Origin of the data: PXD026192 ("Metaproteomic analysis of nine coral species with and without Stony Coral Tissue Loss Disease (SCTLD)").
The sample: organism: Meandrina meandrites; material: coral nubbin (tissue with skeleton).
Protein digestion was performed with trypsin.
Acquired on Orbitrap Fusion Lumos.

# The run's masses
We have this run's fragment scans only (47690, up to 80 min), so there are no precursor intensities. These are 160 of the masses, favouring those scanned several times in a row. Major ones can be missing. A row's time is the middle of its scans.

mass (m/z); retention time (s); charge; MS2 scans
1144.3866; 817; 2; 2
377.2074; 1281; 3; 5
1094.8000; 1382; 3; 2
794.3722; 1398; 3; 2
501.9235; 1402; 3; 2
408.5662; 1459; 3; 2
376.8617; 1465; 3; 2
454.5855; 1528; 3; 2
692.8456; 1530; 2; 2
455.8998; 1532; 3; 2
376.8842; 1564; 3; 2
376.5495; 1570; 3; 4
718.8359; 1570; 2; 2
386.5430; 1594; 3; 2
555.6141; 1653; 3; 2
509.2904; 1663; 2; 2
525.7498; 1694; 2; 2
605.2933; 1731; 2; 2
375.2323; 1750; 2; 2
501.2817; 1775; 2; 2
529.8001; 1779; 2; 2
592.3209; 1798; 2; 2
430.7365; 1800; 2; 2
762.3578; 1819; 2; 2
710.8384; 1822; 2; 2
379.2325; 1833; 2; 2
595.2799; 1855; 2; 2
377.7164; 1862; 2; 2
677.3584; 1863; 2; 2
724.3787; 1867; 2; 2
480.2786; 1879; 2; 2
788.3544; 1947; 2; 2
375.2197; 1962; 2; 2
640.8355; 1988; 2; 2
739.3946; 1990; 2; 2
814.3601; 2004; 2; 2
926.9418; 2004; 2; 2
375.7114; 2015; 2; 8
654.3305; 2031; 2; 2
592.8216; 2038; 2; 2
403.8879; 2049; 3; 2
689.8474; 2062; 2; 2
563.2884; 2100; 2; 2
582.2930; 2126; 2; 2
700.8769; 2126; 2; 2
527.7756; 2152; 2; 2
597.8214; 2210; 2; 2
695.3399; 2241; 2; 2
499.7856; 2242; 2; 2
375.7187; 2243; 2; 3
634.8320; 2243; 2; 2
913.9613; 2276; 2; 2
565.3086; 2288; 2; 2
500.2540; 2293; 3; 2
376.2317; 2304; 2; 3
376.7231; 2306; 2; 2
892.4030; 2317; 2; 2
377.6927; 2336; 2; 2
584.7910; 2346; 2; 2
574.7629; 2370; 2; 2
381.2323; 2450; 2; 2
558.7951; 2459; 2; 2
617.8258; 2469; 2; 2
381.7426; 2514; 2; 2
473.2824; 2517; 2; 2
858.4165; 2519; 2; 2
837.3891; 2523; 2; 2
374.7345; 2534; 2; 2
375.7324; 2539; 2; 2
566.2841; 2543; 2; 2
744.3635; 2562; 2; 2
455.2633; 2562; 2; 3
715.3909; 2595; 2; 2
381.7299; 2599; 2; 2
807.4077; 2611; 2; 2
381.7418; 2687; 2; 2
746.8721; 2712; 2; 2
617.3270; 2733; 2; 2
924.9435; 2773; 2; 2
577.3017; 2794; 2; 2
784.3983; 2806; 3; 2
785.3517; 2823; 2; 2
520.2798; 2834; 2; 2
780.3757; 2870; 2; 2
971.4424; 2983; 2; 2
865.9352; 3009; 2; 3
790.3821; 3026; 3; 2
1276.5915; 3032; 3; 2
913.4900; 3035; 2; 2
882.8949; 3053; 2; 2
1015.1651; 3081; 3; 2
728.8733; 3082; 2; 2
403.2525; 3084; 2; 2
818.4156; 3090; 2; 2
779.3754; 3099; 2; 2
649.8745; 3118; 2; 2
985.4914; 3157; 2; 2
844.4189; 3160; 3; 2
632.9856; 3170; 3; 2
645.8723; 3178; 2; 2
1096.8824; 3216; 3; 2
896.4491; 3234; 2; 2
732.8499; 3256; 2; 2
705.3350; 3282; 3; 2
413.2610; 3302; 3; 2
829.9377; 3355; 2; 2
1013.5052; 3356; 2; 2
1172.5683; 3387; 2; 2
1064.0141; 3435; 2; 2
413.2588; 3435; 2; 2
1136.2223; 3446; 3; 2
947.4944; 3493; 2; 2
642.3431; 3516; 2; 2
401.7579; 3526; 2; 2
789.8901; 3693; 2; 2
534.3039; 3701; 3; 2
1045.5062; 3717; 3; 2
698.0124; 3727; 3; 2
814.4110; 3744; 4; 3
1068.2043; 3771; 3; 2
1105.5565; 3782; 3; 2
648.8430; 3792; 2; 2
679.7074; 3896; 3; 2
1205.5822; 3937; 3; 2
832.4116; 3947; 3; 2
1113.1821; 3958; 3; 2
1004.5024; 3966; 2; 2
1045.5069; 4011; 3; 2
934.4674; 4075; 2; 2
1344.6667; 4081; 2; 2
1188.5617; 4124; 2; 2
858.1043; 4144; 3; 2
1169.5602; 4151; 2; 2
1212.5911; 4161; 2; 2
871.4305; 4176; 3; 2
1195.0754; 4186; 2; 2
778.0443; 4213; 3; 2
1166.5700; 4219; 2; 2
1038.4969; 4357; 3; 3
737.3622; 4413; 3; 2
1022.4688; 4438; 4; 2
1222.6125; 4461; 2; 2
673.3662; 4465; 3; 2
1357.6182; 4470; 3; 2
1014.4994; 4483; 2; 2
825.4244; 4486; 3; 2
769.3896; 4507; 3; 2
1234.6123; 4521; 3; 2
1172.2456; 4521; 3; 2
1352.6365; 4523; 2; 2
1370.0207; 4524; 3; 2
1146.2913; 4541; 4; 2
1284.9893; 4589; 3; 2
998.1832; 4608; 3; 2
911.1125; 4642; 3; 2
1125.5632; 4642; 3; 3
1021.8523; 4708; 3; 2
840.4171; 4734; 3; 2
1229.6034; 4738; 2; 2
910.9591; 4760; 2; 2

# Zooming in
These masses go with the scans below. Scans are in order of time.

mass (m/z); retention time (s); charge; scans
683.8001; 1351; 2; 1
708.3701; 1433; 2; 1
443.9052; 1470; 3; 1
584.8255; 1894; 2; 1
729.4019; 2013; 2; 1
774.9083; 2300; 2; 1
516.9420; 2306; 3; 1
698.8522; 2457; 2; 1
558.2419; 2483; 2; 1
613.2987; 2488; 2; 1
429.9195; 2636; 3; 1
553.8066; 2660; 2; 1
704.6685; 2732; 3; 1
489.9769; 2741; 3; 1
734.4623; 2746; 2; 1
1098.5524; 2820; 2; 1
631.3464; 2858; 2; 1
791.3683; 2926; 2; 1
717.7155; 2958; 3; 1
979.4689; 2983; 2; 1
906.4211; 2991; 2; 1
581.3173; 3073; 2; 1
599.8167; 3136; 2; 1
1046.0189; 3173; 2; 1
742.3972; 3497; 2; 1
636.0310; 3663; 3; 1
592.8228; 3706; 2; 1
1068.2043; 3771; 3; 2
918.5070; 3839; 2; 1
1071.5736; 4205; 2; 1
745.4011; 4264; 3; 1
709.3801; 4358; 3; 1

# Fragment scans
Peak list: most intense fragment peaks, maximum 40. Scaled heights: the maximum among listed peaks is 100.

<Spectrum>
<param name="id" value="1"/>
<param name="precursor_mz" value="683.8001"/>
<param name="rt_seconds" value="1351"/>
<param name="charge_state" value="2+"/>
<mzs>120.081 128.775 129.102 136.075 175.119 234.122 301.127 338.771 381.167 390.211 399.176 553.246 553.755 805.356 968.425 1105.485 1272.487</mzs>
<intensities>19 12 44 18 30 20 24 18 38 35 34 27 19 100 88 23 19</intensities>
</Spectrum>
Ranking:
  NFHYHYDTNR - 99%
Marked peaks:
- Imm-F, 120.081
- Imm-Y, 136.075
- y1, 175.119
- a2, 234.122
- b3-H2O, 381.167
- y3, 390.211
- b3, 399.176
- y8++, 553.246
- y6, 805.356
- y7, 968.425
- y8, 1105.485

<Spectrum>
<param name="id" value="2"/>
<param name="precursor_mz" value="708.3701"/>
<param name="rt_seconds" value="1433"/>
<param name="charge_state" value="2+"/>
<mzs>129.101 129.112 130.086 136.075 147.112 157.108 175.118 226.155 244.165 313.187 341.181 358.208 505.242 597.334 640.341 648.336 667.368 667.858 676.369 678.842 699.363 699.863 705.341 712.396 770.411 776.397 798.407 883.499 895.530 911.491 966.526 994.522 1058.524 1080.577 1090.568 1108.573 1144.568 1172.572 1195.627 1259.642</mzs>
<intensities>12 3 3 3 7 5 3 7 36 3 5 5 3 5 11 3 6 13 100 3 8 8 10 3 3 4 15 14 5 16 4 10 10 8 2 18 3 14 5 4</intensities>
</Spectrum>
Ranking:
  RPISADSAIM[+15.9949]NPK - 99%
Marked peaks:
- y1-H2O, 129.101
- a1, 129.112
- y1-NH3, 130.086
- y1, 147.112
- y2-H2O, 226.155
- y2, 244.165
- y3-NH3, 341.181
- y3, 358.208
- y4, 505.242
- b6, 640.341
- p-CH4SO++, 676.369
- p-H2O++, 699.363
- p-NH3++, 699.863
- y7-CH4SO, 712.396
- a8, 770.411
- y7, 776.397
- b8, 798.407
- a9, 883.499
- b9, 911.491
- b10-CH4SO, 994.522
- b10, 1058.524
- b11-CH4SO, 1108.573
- y11-H2O, 1144.568
- b11, 1172.572
- y12-CH4SO, 1195.627

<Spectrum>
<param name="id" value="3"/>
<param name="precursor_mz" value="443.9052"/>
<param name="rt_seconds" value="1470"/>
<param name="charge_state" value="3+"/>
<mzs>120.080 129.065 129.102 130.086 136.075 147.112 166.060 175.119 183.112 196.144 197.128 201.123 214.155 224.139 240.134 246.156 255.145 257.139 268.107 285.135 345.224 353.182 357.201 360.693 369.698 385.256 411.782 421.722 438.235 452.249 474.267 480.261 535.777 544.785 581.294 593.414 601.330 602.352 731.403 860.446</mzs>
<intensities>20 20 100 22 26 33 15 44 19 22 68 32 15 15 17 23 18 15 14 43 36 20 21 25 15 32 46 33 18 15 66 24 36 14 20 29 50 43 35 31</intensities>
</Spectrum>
Ranking:
  QIEVEEKEVAR - 99%
Marked peaks:
- y1, 175.119
- a2, 214.155
- b2-H2O, 224.139
- y2, 246.156
- y3, 345.224
- b3-H2O, 353.182
- y6-H2O++, 357.201
- y7-H2O++, 421.722
- b4-H2O, 452.249
- y4, 474.267
- y8++, 480.261
- y9-H2O++, 535.777
- y9++, 544.785
- b5-H2O, 581.294
- y10++, 601.330
- y6, 731.403
- y7, 860.446

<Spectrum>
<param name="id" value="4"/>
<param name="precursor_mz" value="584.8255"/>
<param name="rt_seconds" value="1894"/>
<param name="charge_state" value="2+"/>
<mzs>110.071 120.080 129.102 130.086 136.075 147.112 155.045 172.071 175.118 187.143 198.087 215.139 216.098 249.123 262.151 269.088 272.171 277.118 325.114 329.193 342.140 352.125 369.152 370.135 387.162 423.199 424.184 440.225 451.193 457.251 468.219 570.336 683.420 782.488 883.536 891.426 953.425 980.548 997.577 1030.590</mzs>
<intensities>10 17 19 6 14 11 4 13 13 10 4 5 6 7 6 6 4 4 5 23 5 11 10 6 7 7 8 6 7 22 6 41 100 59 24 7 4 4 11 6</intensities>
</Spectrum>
Ranking:
  GNNTVLLQGPR - 99%
Marked peaks:
- b2-NH3, 155.045
- b2, 172.071
- y1, 175.118
- int NT-H2O, 198.087
- int NT, 216.098
- b3-NH3, 269.088
- y2, 272.171
- y3, 329.193
- b4-H2O, 369.152
- b4-NH3, 370.135
- b4, 387.162
- y4-NH3, 440.225
- y4, 457.251
- b5-H2O, 468.219
- y5, 570.336
- y6, 683.420
- y7, 782.488
- y8, 883.536
- y9-NH3, 980.548
- y9, 997.577

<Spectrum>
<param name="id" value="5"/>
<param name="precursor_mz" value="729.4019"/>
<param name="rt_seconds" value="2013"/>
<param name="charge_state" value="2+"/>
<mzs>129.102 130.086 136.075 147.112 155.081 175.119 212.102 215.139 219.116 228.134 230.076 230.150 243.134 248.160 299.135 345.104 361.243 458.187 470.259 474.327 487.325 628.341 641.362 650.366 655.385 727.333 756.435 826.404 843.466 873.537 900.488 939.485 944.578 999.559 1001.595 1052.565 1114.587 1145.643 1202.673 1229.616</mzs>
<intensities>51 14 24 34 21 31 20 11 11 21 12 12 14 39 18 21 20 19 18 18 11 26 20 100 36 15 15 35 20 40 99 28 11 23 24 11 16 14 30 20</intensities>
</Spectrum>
Ranking:
  SAPGGSGAGGSVVIITK - 99%
Marked peaks:
- y1-H2O, 129.102
- y1-NH3, 130.086
- y1, 147.112
- int PGG, 212.102
- a3, 228.134
- y2-H2O, 230.150
- y2, 248.160
- int PGGS, 299.135
- y3, 361.243
- y4, 474.327
- y15-H2O++, 641.362
- y15++, 650.366
- y9, 873.537
- y10, 944.578
- y11, 1001.595
- y13, 1145.643
- y14, 1202.673

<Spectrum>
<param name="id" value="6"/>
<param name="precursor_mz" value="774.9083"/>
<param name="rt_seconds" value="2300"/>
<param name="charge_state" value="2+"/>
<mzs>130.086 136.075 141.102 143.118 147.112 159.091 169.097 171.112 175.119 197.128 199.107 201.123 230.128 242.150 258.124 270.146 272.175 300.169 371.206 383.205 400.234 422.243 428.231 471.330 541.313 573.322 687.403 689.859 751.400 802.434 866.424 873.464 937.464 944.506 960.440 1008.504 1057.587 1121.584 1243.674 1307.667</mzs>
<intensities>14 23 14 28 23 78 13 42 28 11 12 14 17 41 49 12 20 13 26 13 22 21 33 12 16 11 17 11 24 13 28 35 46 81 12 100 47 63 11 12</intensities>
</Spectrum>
Ranking: not identified

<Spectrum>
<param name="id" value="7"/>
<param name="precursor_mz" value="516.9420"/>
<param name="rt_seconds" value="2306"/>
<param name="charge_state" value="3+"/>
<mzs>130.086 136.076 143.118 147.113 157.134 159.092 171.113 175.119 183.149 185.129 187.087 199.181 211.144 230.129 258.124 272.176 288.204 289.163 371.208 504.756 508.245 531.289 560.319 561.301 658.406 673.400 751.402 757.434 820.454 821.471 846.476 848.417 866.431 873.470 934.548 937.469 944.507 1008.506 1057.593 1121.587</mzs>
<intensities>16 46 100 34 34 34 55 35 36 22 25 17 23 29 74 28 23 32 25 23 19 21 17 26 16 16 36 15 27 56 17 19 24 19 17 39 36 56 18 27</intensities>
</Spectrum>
Ranking: unassigned

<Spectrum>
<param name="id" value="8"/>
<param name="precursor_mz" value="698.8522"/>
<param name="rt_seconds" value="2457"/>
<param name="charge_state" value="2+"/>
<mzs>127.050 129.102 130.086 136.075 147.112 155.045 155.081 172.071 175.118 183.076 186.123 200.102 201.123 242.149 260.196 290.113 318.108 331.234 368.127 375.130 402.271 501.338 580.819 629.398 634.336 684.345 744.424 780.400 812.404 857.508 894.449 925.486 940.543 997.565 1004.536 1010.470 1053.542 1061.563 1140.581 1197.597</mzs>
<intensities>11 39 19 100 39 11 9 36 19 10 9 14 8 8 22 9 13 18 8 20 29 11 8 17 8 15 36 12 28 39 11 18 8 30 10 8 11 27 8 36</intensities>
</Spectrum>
Ranking:
  AQGSQIQFNFTR - 99%
Marked peaks:
- y1, 175.118
- b2-NH3, 183.076
- b2, 200.102
- y5, 684.345
- y6, 812.404
- y7, 925.486
- y8, 1053.542
- y9, 1140.581
- y10, 1197.597

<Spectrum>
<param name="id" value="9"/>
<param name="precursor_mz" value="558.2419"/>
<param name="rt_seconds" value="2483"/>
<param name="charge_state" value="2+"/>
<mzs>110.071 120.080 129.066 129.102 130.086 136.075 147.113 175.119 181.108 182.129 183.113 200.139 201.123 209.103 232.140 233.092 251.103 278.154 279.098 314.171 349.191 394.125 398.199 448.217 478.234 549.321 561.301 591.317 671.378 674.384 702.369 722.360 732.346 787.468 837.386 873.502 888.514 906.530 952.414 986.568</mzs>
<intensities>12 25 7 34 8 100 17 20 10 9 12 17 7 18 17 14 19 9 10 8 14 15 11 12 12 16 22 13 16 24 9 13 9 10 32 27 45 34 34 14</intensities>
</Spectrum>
Ranking:
  YDDMLEAMK - 99%
Marked peaks:
- y1-H2O, 129.102
- y1-NH3, 130.086
- Imm-Y, 136.075
- y1, 147.113
- a2, 251.103
- y2, 278.154
- b2, 279.098
- int LEA, 314.171
- y3, 349.191
- b3, 394.125
- y4, 478.234
- y5, 591.317
- y6, 722.360
- y7, 837.386
- y8, 952.414

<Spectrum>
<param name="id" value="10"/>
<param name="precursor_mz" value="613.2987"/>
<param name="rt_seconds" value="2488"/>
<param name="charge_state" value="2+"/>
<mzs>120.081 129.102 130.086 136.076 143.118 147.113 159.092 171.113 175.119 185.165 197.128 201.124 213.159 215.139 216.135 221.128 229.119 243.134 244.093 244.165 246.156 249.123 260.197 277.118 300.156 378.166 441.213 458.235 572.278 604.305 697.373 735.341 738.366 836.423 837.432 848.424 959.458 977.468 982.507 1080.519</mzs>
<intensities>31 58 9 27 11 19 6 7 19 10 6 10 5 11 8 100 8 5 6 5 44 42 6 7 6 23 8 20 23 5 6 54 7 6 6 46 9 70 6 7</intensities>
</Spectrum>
Ranking:
  TFELYNPDAR - 99%
Marked peaks:
- Imm-F, 120.081
- Imm-Y, 136.076
- y1, 175.119
- int EL-CO, 215.139
- a2, 221.128
- int EL, 243.134
- y2, 246.156
- b2, 249.123
- int FE, 277.118
- b3, 378.166
- y4-NH3, 441.213
- y4, 458.235
- y5, 572.278
- y6, 735.341
- y7, 848.424
- y8-H2O, 959.458
- y8, 977.468

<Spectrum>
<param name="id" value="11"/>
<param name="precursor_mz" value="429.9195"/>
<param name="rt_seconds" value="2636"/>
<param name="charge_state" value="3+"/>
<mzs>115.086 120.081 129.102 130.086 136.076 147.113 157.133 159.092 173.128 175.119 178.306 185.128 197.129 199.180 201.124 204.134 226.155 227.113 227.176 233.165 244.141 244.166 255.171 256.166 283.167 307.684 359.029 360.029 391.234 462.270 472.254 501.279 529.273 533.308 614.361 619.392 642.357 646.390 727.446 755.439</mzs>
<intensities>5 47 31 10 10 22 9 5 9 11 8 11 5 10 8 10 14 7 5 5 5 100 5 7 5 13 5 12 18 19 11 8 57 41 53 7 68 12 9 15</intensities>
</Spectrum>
Ranking:
  SRVEGLLAAFPK - 99%
Marked peaks:
- Imm-F, 120.081
- y1-H2O, 129.102
- y1-NH3, 130.086
- y1, 147.113
- int LA-CO, 157.133
- int LA, 185.128
- int LL-CO, 199.180
- y2-H2O, 226.155
- b2-NH3, 227.113
- int LL, 227.176
- b2, 244.141
- y2, 244.166
- int LAA, 256.166
- y3, 391.234
- y4, 462.270
- b4, 472.254
- a5, 501.279
- b5, 529.273
- y5, 533.308
- a6, 614.361
- b6, 642.357
- y6, 646.390
- a7, 727.446
- b7, 755.439

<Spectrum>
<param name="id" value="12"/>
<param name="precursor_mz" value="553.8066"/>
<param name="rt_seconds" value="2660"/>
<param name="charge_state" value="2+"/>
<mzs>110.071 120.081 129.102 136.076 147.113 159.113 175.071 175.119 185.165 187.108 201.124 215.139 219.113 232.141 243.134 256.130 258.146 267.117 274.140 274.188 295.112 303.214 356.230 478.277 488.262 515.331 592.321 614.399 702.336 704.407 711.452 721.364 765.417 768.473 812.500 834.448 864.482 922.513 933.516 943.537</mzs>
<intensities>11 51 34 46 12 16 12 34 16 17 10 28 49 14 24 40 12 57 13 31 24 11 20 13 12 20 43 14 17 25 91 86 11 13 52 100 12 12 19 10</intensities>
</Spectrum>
Ranking:
  FM[+15.9949]TPVNLIR - 90%
Marked peaks:
- Imm-F, 120.081
- y1, 175.119
- a2, 267.117
- b2, 295.112
- y6++, 356.230
- y4, 515.331
- y5, 614.399
- y6, 711.452
- y7, 812.500

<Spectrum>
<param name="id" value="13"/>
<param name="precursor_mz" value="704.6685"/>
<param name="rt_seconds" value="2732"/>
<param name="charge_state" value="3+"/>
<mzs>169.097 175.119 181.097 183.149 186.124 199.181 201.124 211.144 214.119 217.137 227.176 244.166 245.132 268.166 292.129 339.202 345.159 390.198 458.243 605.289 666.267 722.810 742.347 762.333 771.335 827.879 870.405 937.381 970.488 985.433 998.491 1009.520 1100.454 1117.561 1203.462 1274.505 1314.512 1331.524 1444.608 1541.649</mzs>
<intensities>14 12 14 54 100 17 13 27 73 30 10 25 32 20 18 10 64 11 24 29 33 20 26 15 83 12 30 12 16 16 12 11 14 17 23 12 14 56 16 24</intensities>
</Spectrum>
Ranking:
  NVMLLPLGACDDGAHSQNEK - 99%
Marked peaks:
- int LP-CO, 183.149
- a2, 186.124
- int LL-CO, 199.181
- int LP, 211.144
- b2, 214.119
- int ML-CO, 217.137
- int LL, 227.176
- int ML, 245.132
- int PLG, 268.166
- int PLGA, 339.202
- b3, 345.159
- y3, 390.198
- b4, 458.243
- y5, 605.289
- y13++, 666.267
- y14++, 722.810
- y6, 742.347
- y15-H2O++, 762.333
- y15++, 771.335
- y16++, 827.879
- y8, 870.405
- y9, 985.433
- y10, 1100.454
- y11, 1203.462
- y12, 1274.505
- y13-NH3, 1314.512
- y13, 1331.524
- y14, 1444.608
- y15, 1541.649

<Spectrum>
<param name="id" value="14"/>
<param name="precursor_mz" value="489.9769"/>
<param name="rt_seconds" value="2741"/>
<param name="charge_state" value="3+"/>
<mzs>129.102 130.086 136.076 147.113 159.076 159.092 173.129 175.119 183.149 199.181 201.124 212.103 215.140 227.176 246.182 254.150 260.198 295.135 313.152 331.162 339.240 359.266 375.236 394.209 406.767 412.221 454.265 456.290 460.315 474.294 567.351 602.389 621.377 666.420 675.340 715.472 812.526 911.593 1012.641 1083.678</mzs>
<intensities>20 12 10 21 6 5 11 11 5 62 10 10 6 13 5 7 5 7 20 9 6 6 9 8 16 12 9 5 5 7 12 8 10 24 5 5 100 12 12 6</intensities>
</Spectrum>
Ranking:
  LLGTATVPLKDLVK - 99%
Marked peaks:
- y1-H2O, 129.102
- y1-NH3, 130.086
- y1, 147.113
- int GT, 159.076
- int TV-CO, 173.129
- a2, 199.181
- int TV, 201.124
- b2, 227.176
- y2, 246.182
- int GTAT, 331.162
- int PLK, 339.240
- y3, 359.266
- y7++, 406.767
- int PLKD, 454.265
- y4, 474.294
- int PLKDL, 567.351
- y5, 602.389
- y12++, 621.377
- int PLKDLV, 666.420
- y6, 715.472
- y7, 812.526
- y8, 911.593
- y9, 1012.641
- y10, 1083.678

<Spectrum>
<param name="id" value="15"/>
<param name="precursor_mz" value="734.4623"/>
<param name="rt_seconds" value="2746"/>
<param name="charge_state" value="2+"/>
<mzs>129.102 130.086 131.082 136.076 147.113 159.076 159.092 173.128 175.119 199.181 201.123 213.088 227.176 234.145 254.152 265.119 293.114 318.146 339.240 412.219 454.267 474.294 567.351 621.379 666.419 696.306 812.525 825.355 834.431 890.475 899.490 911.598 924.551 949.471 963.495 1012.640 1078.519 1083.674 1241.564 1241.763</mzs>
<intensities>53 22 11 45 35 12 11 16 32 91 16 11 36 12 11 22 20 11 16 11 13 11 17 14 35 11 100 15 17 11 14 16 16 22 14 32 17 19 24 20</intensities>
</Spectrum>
Same neutral mass as scan 14, in a different charge state and at about the same time. Recurring here: scan 14's b2, y1, y4, y7, y8, y9, y10 and y12++.
Ranking:
  LLGTATVPLKDLVK - 99%
Marked peaks:
- y1-H2O, 129.102
- y1-NH3, 130.086
- int GT-CO, 131.082
- y1, 147.113
- int GT, 159.076
- int TV-CO, 173.128
- a2, 199.181
- int TV, 201.123
- b2, 227.176
- int PLK, 339.240
- int PLKD, 454.267
- y4, 474.294
- int PLKDL, 567.351
- y12++, 621.379
- int PLKDLV, 666.419
- y7, 812.525
- y8, 911.598
- y9, 1012.640
- y10, 1083.674
- y12, 1241.763

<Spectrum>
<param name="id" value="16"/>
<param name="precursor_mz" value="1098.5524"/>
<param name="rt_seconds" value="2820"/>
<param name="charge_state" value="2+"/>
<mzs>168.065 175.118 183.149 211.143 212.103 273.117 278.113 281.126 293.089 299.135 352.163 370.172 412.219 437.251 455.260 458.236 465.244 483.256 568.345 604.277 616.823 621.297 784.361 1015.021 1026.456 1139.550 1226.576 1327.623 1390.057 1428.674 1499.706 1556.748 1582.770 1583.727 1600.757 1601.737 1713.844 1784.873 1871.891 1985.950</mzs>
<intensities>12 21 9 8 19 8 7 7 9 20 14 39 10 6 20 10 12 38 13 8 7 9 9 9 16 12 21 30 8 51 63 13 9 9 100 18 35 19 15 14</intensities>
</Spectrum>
Ranking:
  IPNSAITATTSLNQYYGPER - 99%
Marked peaks:
- y1, 175.118
- a2, 183.149
- b2, 211.143
- int PN, 212.103
- int NSA, 273.117
- int PNS, 299.135
- int PNSA, 370.172
- b4, 412.219
- a5, 455.260
- y4, 458.236
- b5-H2O, 465.244
- b5, 483.256
- y5-NH3, 604.277
- y5, 621.297
- y6, 784.361
- y8, 1026.456
- y9, 1139.550
- y10, 1226.576
- y11, 1327.623
- y12, 1428.674
- y13, 1499.706
- y14-NH3, 1583.727
- y14, 1600.757
- y15, 1713.844
- y16, 1784.873
- y17, 1871.891
- y18, 1985.950

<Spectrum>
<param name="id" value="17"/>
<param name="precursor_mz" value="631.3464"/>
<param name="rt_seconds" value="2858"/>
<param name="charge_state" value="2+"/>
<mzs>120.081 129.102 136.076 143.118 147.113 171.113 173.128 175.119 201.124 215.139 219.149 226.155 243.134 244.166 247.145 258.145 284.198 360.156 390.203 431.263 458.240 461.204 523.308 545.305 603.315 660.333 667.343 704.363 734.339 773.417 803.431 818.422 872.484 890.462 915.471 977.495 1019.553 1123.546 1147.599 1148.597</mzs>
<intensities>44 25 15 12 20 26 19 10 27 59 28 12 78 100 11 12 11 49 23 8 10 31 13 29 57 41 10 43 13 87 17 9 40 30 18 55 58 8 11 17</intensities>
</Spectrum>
Ranking:
  LEFVLDNGNLK - 99%
Marked peaks:
- Imm-F, 120.081
- y1-H2O, 129.102
- y1, 147.113
- a2, 215.139
- int FV-CO, 219.149
- b2, 243.134
- int FV, 247.145
- b3, 390.203
- y4, 431.263
- y5, 545.305
- y6, 660.333
- y7, 773.417
- y8, 872.484
- y9, 1019.553
- y10, 1148.597

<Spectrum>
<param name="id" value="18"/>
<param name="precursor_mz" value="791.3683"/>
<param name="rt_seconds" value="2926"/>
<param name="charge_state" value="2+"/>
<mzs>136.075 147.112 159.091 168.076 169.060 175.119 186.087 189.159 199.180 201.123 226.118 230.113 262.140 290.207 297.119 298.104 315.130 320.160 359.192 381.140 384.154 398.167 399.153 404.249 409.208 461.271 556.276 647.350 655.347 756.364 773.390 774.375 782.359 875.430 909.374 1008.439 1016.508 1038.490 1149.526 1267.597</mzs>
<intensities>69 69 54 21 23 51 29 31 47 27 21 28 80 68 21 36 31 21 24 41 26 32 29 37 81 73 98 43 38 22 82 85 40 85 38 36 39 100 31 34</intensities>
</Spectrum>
Ranking:
  QGETQYGYVFFDK - 99%
Marked peaks:
- Imm-Y, 136.075
- y1, 147.112
- b2-H2O, 168.076
- b2-NH3, 169.060
- b2, 186.087
- int TQ, 230.113
- y2, 262.140
- b3-H2O, 297.119
- b3-NH3, 298.104
- b3, 315.130
- int GYV, 320.160
- int YGY, 384.154
- b4-H2O, 398.167
- b4-NH3, 399.153
- y3, 409.208
- y4, 556.276
- y5, 655.347
- p-H2O++, 782.359
- y7, 875.430
- b8-H2O, 909.374
- b9-H2O, 1008.439
- y8, 1038.490
- y9-NH3, 1149.526
- y10, 1267.597

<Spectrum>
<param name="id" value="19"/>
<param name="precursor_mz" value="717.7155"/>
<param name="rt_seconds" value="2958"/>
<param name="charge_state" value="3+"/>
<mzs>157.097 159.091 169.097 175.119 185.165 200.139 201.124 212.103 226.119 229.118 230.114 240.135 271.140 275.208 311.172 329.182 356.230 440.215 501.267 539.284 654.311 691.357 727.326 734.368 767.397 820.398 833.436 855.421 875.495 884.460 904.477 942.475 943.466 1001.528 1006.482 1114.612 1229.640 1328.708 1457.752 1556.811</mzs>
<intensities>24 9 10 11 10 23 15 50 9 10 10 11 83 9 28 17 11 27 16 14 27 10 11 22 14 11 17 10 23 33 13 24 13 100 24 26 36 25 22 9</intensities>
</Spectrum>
Ranking:
  GVNLPNVEVDLPAVSEQDKK - 99%
Marked peaks:
- b2, 157.097
- int PA, 169.097
- int VE-CO, 201.124
- int PN, 212.103
- int VE, 229.118
- b3, 271.140
- y2, 275.208
- int PNV, 311.172
- int PNVE, 440.215
- y9++, 501.267
- int PNVEV, 539.284
- int PNVEVD, 654.311
- y6, 734.368
- y7, 833.436
- y16++, 884.460
- y8, 904.477
- y9, 1001.528
- y10, 1114.612
- y11, 1229.640
- y12, 1328.708
- y13, 1457.752
- y14, 1556.811

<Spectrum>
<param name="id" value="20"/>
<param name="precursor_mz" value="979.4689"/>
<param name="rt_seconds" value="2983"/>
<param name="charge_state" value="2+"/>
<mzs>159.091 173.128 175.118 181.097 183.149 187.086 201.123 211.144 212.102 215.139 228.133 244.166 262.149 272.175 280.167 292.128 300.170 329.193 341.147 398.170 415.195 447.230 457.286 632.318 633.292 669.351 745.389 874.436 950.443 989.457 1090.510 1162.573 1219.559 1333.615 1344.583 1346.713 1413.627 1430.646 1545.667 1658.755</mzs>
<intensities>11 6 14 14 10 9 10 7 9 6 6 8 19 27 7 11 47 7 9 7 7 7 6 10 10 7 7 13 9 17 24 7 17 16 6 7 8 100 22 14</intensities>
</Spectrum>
Ranking:
  IWLDPNETN[+0.9840]EIANANSR - 98%
Marked peaks:
- Imm-W, 159.091
- y1, 175.118
- int PN, 212.102
- y2, 262.149
- a2, 272.175
- b2, 300.170
- int PNE, 341.147
- int WLD, 415.195
- y4, 447.230
- y6, 632.318
- y7, 745.389
- y8, 874.436
- y9, 989.457
- y10, 1090.510
- y11, 1219.559
- y13-NH3, 1413.627
- y13, 1430.646
- y14, 1545.667
- y15, 1658.755

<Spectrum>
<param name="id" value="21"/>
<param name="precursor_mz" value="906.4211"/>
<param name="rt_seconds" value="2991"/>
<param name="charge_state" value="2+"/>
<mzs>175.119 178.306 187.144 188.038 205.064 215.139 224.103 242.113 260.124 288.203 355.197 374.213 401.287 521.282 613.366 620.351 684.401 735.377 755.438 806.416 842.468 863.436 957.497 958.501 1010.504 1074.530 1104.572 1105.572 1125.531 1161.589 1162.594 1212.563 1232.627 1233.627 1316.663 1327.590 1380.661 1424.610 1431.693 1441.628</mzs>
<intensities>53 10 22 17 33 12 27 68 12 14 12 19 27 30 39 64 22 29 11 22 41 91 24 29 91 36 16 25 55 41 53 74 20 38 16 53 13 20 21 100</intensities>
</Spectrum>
Ranking:
  GM[+15.9949]LDM[+15.9949]AGFDSAAPDIIR - 99%
Marked peaks:
- y1, 175.119
- b2, 205.064
- y2, 288.203
- y3, 401.287
- y5, 613.366
- y6, 684.401
- y7, 755.438
- y8, 842.468
- y9, 957.497
- y9 iso1, 958.501
- y10, 1104.572
- y11, 1161.589
- y11 iso1, 1162.594
- y12, 1232.627

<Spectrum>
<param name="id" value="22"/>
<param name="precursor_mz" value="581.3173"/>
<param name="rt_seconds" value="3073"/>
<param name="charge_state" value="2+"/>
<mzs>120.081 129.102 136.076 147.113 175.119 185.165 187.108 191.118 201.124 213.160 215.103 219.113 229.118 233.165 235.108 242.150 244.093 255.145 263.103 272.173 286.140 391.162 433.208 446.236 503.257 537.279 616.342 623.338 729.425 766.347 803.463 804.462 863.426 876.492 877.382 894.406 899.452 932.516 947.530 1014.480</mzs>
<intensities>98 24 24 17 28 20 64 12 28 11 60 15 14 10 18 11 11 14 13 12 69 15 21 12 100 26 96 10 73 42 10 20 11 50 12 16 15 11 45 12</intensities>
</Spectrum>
Ranking:
  DVAFLLGSSPR - 99%
Marked peaks:
- Imm-F, 120.081
- y1, 175.119
- a2, 187.108
- int AF-CO, 191.118
- b2, 215.103
- int AF, 219.113
- y2-NH3, 255.145
- y2, 272.173
- b3, 286.140
- b4, 433.208
- y4, 446.236
- y5, 503.257
- y6, 616.342
- y7, 729.425
- y8, 876.492
- y9, 947.530

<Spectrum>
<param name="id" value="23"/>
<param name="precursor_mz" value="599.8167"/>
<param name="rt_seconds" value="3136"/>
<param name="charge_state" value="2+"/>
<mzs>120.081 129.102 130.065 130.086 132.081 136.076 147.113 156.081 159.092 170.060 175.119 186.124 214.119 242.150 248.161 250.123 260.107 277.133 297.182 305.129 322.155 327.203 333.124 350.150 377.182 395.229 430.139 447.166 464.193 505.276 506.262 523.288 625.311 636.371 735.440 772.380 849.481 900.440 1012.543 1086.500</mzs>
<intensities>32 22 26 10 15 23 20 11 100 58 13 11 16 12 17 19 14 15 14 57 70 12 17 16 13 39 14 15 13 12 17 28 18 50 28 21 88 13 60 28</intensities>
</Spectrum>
Ranking:
  WYNVLQFTK - 99%
Marked peaks:
- Imm-F, 120.081
- y1-H2O, 129.102
- y1-NH3, 130.086
- Imm-Y, 136.076
- y1, 147.113
- Imm-W, 159.092
- int NV-CO, 186.124
- int NV, 214.119
- int LQ, 242.150
- y2, 248.161
- a2, 322.155
- int NVL, 327.203
- b2, 350.150
- int YNV, 377.182
- y3, 395.229
- b3-NH3, 447.166
- b3, 464.193
- y4-H2O, 505.276
- y4-NH3, 506.262
- y4, 523.288
- y5, 636.371
- y6, 735.440
- y7, 849.481
- y8, 1012.543
Another precursor seems to contribute: IGEQFTAMFR/2 at m/z 600.30, with y1 175.119, y5 625.311, y6 772.380, y7 900.440, y9 1086.500

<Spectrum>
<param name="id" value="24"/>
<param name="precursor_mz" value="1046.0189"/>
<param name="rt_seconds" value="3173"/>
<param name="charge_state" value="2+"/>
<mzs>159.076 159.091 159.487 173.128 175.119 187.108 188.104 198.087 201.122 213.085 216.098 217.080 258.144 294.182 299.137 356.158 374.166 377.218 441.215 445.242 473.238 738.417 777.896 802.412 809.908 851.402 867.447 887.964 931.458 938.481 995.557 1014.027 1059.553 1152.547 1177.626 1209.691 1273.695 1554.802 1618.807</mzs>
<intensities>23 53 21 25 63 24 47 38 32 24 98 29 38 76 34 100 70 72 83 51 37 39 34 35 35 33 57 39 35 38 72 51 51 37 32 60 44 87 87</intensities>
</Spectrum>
Ranking:
  NTTGVSED[+14.0157]TLKEFTIM[+15.9949]FK - 60%
  NTTGVSE[+14.0157]DTLKEFTIM[+15.9949]FK - 30%
The fragments leave the site open.
Marked peaks under the best match:
- int TG, 159.076
- int VS, 187.108
- a2, 188.104
- b2-H2O, 198.087
- b2, 216.098
- int SE, 217.080
- int KE, 258.144
- y2, 294.182
- b3-H2O, 299.137
- b4-H2O, 356.158
- b4, 374.166
- y3-CH4SO, 377.218
- y3, 441.215
- a5, 445.242
- b5, 473.238
- y6-CH4SO, 738.417
- y6, 802.412
- y13++, 809.908
- y15++, 887.964
- y7, 931.458
- y16++, 938.481
- y8-CH4SO, 995.557
- p-CH4SO++, 1014.027
- y8, 1059.553
- y10-CH4SO, 1209.691
- y10, 1273.695
- y13-CH4SO, 1554.802
- y13, 1618.807

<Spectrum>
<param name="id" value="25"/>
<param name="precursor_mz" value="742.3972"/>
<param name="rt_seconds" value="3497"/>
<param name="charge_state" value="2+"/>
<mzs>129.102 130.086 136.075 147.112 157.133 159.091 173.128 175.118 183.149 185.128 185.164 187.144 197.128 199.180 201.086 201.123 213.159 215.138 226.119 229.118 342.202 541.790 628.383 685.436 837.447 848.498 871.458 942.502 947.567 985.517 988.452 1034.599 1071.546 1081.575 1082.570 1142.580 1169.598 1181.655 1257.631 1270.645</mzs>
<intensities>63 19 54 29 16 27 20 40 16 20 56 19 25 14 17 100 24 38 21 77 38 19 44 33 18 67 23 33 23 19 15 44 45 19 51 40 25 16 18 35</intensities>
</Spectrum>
Ranking:
  DILAEAENPWVVK - 95%
Marked peaks:
- y1-H2O, 129.102
- y1-NH3, 130.086
- y1, 147.112
- Imm-W, 159.091
- a2, 201.123
- b2, 229.118
- b3, 342.202
- y5, 628.383
- y7, 871.458
- y8, 942.502
- y9, 1071.546
- y10, 1142.580

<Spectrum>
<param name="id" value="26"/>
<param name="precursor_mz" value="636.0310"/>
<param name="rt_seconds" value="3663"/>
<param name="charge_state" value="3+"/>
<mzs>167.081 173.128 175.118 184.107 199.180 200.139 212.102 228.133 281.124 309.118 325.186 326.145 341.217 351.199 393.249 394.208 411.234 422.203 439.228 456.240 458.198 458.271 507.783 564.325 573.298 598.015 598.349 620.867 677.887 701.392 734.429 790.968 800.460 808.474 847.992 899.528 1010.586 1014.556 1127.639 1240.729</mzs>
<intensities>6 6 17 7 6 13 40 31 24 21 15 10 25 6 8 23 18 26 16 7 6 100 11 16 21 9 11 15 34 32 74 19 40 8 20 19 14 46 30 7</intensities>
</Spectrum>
Ranking:
  GGPNIINLLDVVKDPVSR - 99%
Marked peaks:
- y1, 175.118
- a3, 184.107
- int NI-CO, 200.139
- b3, 212.102
- int NI, 228.133
- b4-NH3, 309.118
- int PNI, 325.186
- b4, 326.145
- int NII, 341.217
- y6++, 351.199
- a5, 411.234
- b5-NH3, 422.203
- b5, 439.228
- y4, 458.271
- y9++, 507.783
- y10++, 564.325
- y5, 573.298
- y16+++, 598.015
- y16+++ iso1, 598.349
- y11++, 620.867
- y12++, 677.887
- y6, 701.392
- y13++, 734.429
- y14++, 790.968
- y7, 800.460
- y15++, 847.992
- y8, 899.528
- y9, 1014.556
- y10, 1127.639
- y11, 1240.729

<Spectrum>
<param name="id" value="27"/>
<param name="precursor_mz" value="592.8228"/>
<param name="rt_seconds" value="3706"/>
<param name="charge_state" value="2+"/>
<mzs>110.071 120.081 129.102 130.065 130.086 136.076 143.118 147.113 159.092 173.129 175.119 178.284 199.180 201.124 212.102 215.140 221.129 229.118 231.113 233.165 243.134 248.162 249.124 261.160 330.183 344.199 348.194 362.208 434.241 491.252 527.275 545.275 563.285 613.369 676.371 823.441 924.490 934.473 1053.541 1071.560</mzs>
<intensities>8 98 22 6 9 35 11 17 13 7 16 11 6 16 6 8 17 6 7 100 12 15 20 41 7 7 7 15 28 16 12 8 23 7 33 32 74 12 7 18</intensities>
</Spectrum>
Ranking:
  LFTFLEWTK - 99%
Marked peaks:
- Imm-F, 120.081
- y1-H2O, 129.102
- y1-NH3, 130.086
- y1, 147.113
- Imm-W, 159.092
- int LE-CO, 215.140
- int FT-CO, 221.129
- int FT-H2O, 231.113
- a2, 233.165
- int LE, 243.134
- y2, 248.162
- int FT, 249.124
- b2, 261.160
- b3-H2O, 344.199
- b3, 362.208
- y3, 434.241
- int TFLE, 491.252
- y8-H2O++, 527.275
- y4-H2O, 545.275
- y4, 563.285
- y5, 676.371
- y6, 823.441
- y7, 924.490
- y8-H2O, 1053.541
- y8, 1071.560

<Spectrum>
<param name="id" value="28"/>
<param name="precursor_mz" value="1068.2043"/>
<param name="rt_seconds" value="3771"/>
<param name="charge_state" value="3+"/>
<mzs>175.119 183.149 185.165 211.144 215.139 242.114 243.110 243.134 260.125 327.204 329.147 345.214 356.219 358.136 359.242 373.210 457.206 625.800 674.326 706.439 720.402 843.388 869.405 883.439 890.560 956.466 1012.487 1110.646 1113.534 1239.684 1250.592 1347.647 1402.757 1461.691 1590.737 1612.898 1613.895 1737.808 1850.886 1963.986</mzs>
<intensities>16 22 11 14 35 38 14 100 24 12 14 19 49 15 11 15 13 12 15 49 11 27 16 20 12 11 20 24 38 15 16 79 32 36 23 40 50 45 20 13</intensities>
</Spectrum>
Ranking:
  LELVNQDVQEALIFENPHTEYTMEALR - 90%
Marked peaks:
- y1, 175.119
- a2, 215.139
- int NQ, 243.110
- b2, 243.134
- int LVN, 327.204
- int QEA, 329.147
- b3, 356.219
- int NQD, 358.136
- y3, 359.242
- int VNQD, 457.206
- y10++, 625.800
- y11++, 674.326
- y14++, 869.405
- y7, 883.439
- y8, 1012.487
- y9, 1113.534
- y10, 1250.592
- y11, 1347.647
- y12, 1461.691
- y13, 1590.737
- y14, 1737.808
- y15, 1850.886
- y16, 1963.986

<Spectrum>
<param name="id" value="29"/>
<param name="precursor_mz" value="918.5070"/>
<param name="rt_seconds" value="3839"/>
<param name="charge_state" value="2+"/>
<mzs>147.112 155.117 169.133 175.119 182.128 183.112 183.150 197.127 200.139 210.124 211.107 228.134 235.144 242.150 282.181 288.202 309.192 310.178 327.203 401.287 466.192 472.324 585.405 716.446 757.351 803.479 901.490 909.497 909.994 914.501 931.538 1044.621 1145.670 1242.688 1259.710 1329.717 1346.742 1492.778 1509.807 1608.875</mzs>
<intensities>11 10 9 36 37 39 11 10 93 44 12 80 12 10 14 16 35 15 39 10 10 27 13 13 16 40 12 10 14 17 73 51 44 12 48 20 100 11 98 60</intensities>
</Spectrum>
Ranking:
  QVVYSNTIQSMIAIIR - 99%
Marked peaks:
- y1, 175.119
- a2, 200.139
- b2-H2O, 210.124
- b2-NH3, 211.107
- b2, 228.134
- int IQ, 242.150
- y2, 288.202
- b3-H2O, 309.192
- b3-NH3, 310.178
- b3, 327.203
- y3, 401.287
- int YSNT, 466.192
- y4, 472.324
- y5, 585.405
- y6, 716.446
- y7, 803.479
- p-H2O++, 909.497
- p-NH3++, 909.994
- y8, 931.538
- y9, 1044.621
- y10, 1145.670
- y11-NH3, 1242.688
- y11, 1259.710
- y12-NH3, 1329.717
- y12, 1346.742
- y13-NH3, 1492.778
- y13, 1509.807
- y14, 1608.875

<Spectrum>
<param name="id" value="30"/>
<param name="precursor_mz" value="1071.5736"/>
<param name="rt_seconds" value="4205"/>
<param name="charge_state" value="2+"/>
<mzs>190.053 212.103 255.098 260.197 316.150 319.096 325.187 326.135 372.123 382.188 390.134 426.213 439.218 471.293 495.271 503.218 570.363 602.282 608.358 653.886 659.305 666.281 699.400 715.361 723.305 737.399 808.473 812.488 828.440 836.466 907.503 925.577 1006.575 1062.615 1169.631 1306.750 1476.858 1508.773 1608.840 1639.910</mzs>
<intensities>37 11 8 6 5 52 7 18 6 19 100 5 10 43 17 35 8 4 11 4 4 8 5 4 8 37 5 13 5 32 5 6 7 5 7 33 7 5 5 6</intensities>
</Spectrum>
Ranking:
  [+42.0106]-M[+15.9949]EALYGIPFHILEVPNLK - 99%
Marked peaks:
- b1, 190.053
- int PN, 212.103
- b2-CH4SO, 255.098
- y2, 260.197
- b2, 319.096
- int PNL, 325.187
- b3-CH4SO, 326.135
- b3-H2O, 372.123
- int PFH, 382.188
- b3, 390.134
- b4-CH4SO, 439.218
- y4, 471.293
- int IPFH, 495.271
- b4, 503.218
- y5, 570.363
- b5-CH4SO, 602.282
- int PFHIL, 608.358
- y11++, 653.886
- b6-CH4SO, 659.305
- b5, 666.281
- y6, 699.400
- b6, 723.305
- int PFHILE, 737.399
- y7, 812.488
- y8, 925.577
- y11, 1306.750
- y13, 1476.858
- b13-CH4SO, 1508.773
- y14, 1639.910

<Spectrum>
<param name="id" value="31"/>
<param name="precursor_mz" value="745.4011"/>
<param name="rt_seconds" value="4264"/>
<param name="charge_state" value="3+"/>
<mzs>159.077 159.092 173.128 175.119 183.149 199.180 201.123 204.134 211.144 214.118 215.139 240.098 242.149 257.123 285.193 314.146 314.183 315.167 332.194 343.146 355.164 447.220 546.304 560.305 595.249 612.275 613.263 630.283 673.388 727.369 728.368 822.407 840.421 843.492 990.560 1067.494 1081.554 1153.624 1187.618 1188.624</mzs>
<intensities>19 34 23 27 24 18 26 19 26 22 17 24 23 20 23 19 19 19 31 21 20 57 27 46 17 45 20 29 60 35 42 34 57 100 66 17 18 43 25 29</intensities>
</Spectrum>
Ranking:
  QQGQTSPLLQYFGILLDQGK - 99%
Marked peaks:
- int PL-CO, 183.149
- y2, 204.134
- int PL, 211.144
- b2-NH3, 240.098
- int LQ, 242.149
- b2, 257.123
- b3, 314.146
- y3-H2O, 314.183
- y3-NH3, 315.167
- y3, 332.194
- y4, 447.220
- y5, 560.305
- b6-H2O, 612.275
- b6-NH3, 613.263
- b6, 630.283
- y6, 673.388
- b8-H2O, 822.407
- b8, 840.421
- y8, 843.492
- y9, 990.560
- b10, 1081.554
- y10, 1153.624

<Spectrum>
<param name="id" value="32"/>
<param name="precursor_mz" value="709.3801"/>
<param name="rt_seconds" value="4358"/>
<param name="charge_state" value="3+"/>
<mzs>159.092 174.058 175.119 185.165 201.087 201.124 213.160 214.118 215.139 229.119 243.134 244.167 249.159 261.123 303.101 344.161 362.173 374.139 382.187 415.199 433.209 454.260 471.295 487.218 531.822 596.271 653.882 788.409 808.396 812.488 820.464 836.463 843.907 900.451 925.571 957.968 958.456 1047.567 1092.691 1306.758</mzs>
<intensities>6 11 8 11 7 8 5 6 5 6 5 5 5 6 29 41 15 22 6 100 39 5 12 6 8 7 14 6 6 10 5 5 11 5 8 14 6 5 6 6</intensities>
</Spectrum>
Compared with scan 30, the neutral mass is about 16.01 Da lighter. The peaks in common include scan 30's y4, y7, y8, y11 and y11++.
Ranking:
  [+42.0106]-MEALYGIPFHILEVPNLK - 90%
Marked peaks:
- b1, 174.058
- b2, 303.101
- b3, 374.139
- int PFH, 382.187
- y4-NH3, 454.260
- y4, 471.295
- b4, 487.218
- y9++, 531.822
- y11++, 653.882
- y7, 812.488
- y14++, 820.464
- y8, 925.571
- y11, 1306.758

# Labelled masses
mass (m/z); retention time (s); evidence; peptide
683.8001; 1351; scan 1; NFHYHYDTNR
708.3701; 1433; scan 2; RPISADSAIM[+15.9949]NPK
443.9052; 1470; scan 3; QIEVEEKEVAR
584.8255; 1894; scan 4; GNNTVLLQGPR
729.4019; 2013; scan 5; SAPGGSGAGGSVVIITK
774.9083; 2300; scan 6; not assigned
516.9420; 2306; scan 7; not assigned
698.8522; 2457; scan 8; AQGSQIQFNFTR
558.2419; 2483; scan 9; YDDMLEAMK
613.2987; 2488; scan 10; TFELYNPDAR
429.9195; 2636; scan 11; SRVEGLLAAFPK
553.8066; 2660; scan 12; FM[+15.9949]TPVNLIR
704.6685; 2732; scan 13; NVMLLPLGACDDGAHSQNEK
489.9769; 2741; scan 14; LLGTATVPLKDLVK
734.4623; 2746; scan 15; LLGTATVPLKDLVK
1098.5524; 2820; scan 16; IPNSAITATTSLNQYYGPER
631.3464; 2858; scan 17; LEFVLDNGNLK
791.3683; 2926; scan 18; QGETQYGYVFFDK
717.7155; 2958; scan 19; GVNLPNVEVDLPAVSEQDKK
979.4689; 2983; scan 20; IWLDPNETN[+0.9840]EIANANSR
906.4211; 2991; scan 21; GM[+15.9949]LDM[+15.9949]AGFDSAAPDIIR
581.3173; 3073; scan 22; DVAFLLGSSPR
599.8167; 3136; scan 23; WYNVLQFTK
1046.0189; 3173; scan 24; NTTGVSED[+14.0157]TLKEFTIM[+15.9949]FK (site uncertain)
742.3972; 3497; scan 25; DILAEAENPWVVK
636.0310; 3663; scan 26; GGPNIINLLDVVKDPVSR
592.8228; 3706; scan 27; LFTFLEWTK
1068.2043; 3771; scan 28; LELVNQDVQEALIFENPHTEYTMEALR
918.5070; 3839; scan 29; QVVYSNTIQSMIAIIR
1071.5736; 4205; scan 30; [+42.0106]-M[+15.9949]EALYGIPFHILEVPNLK
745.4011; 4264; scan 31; QQGQTSPLLQYFGILLDQGK
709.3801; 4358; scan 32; [+42.0106]-MEALYGIPFHILEVPNLK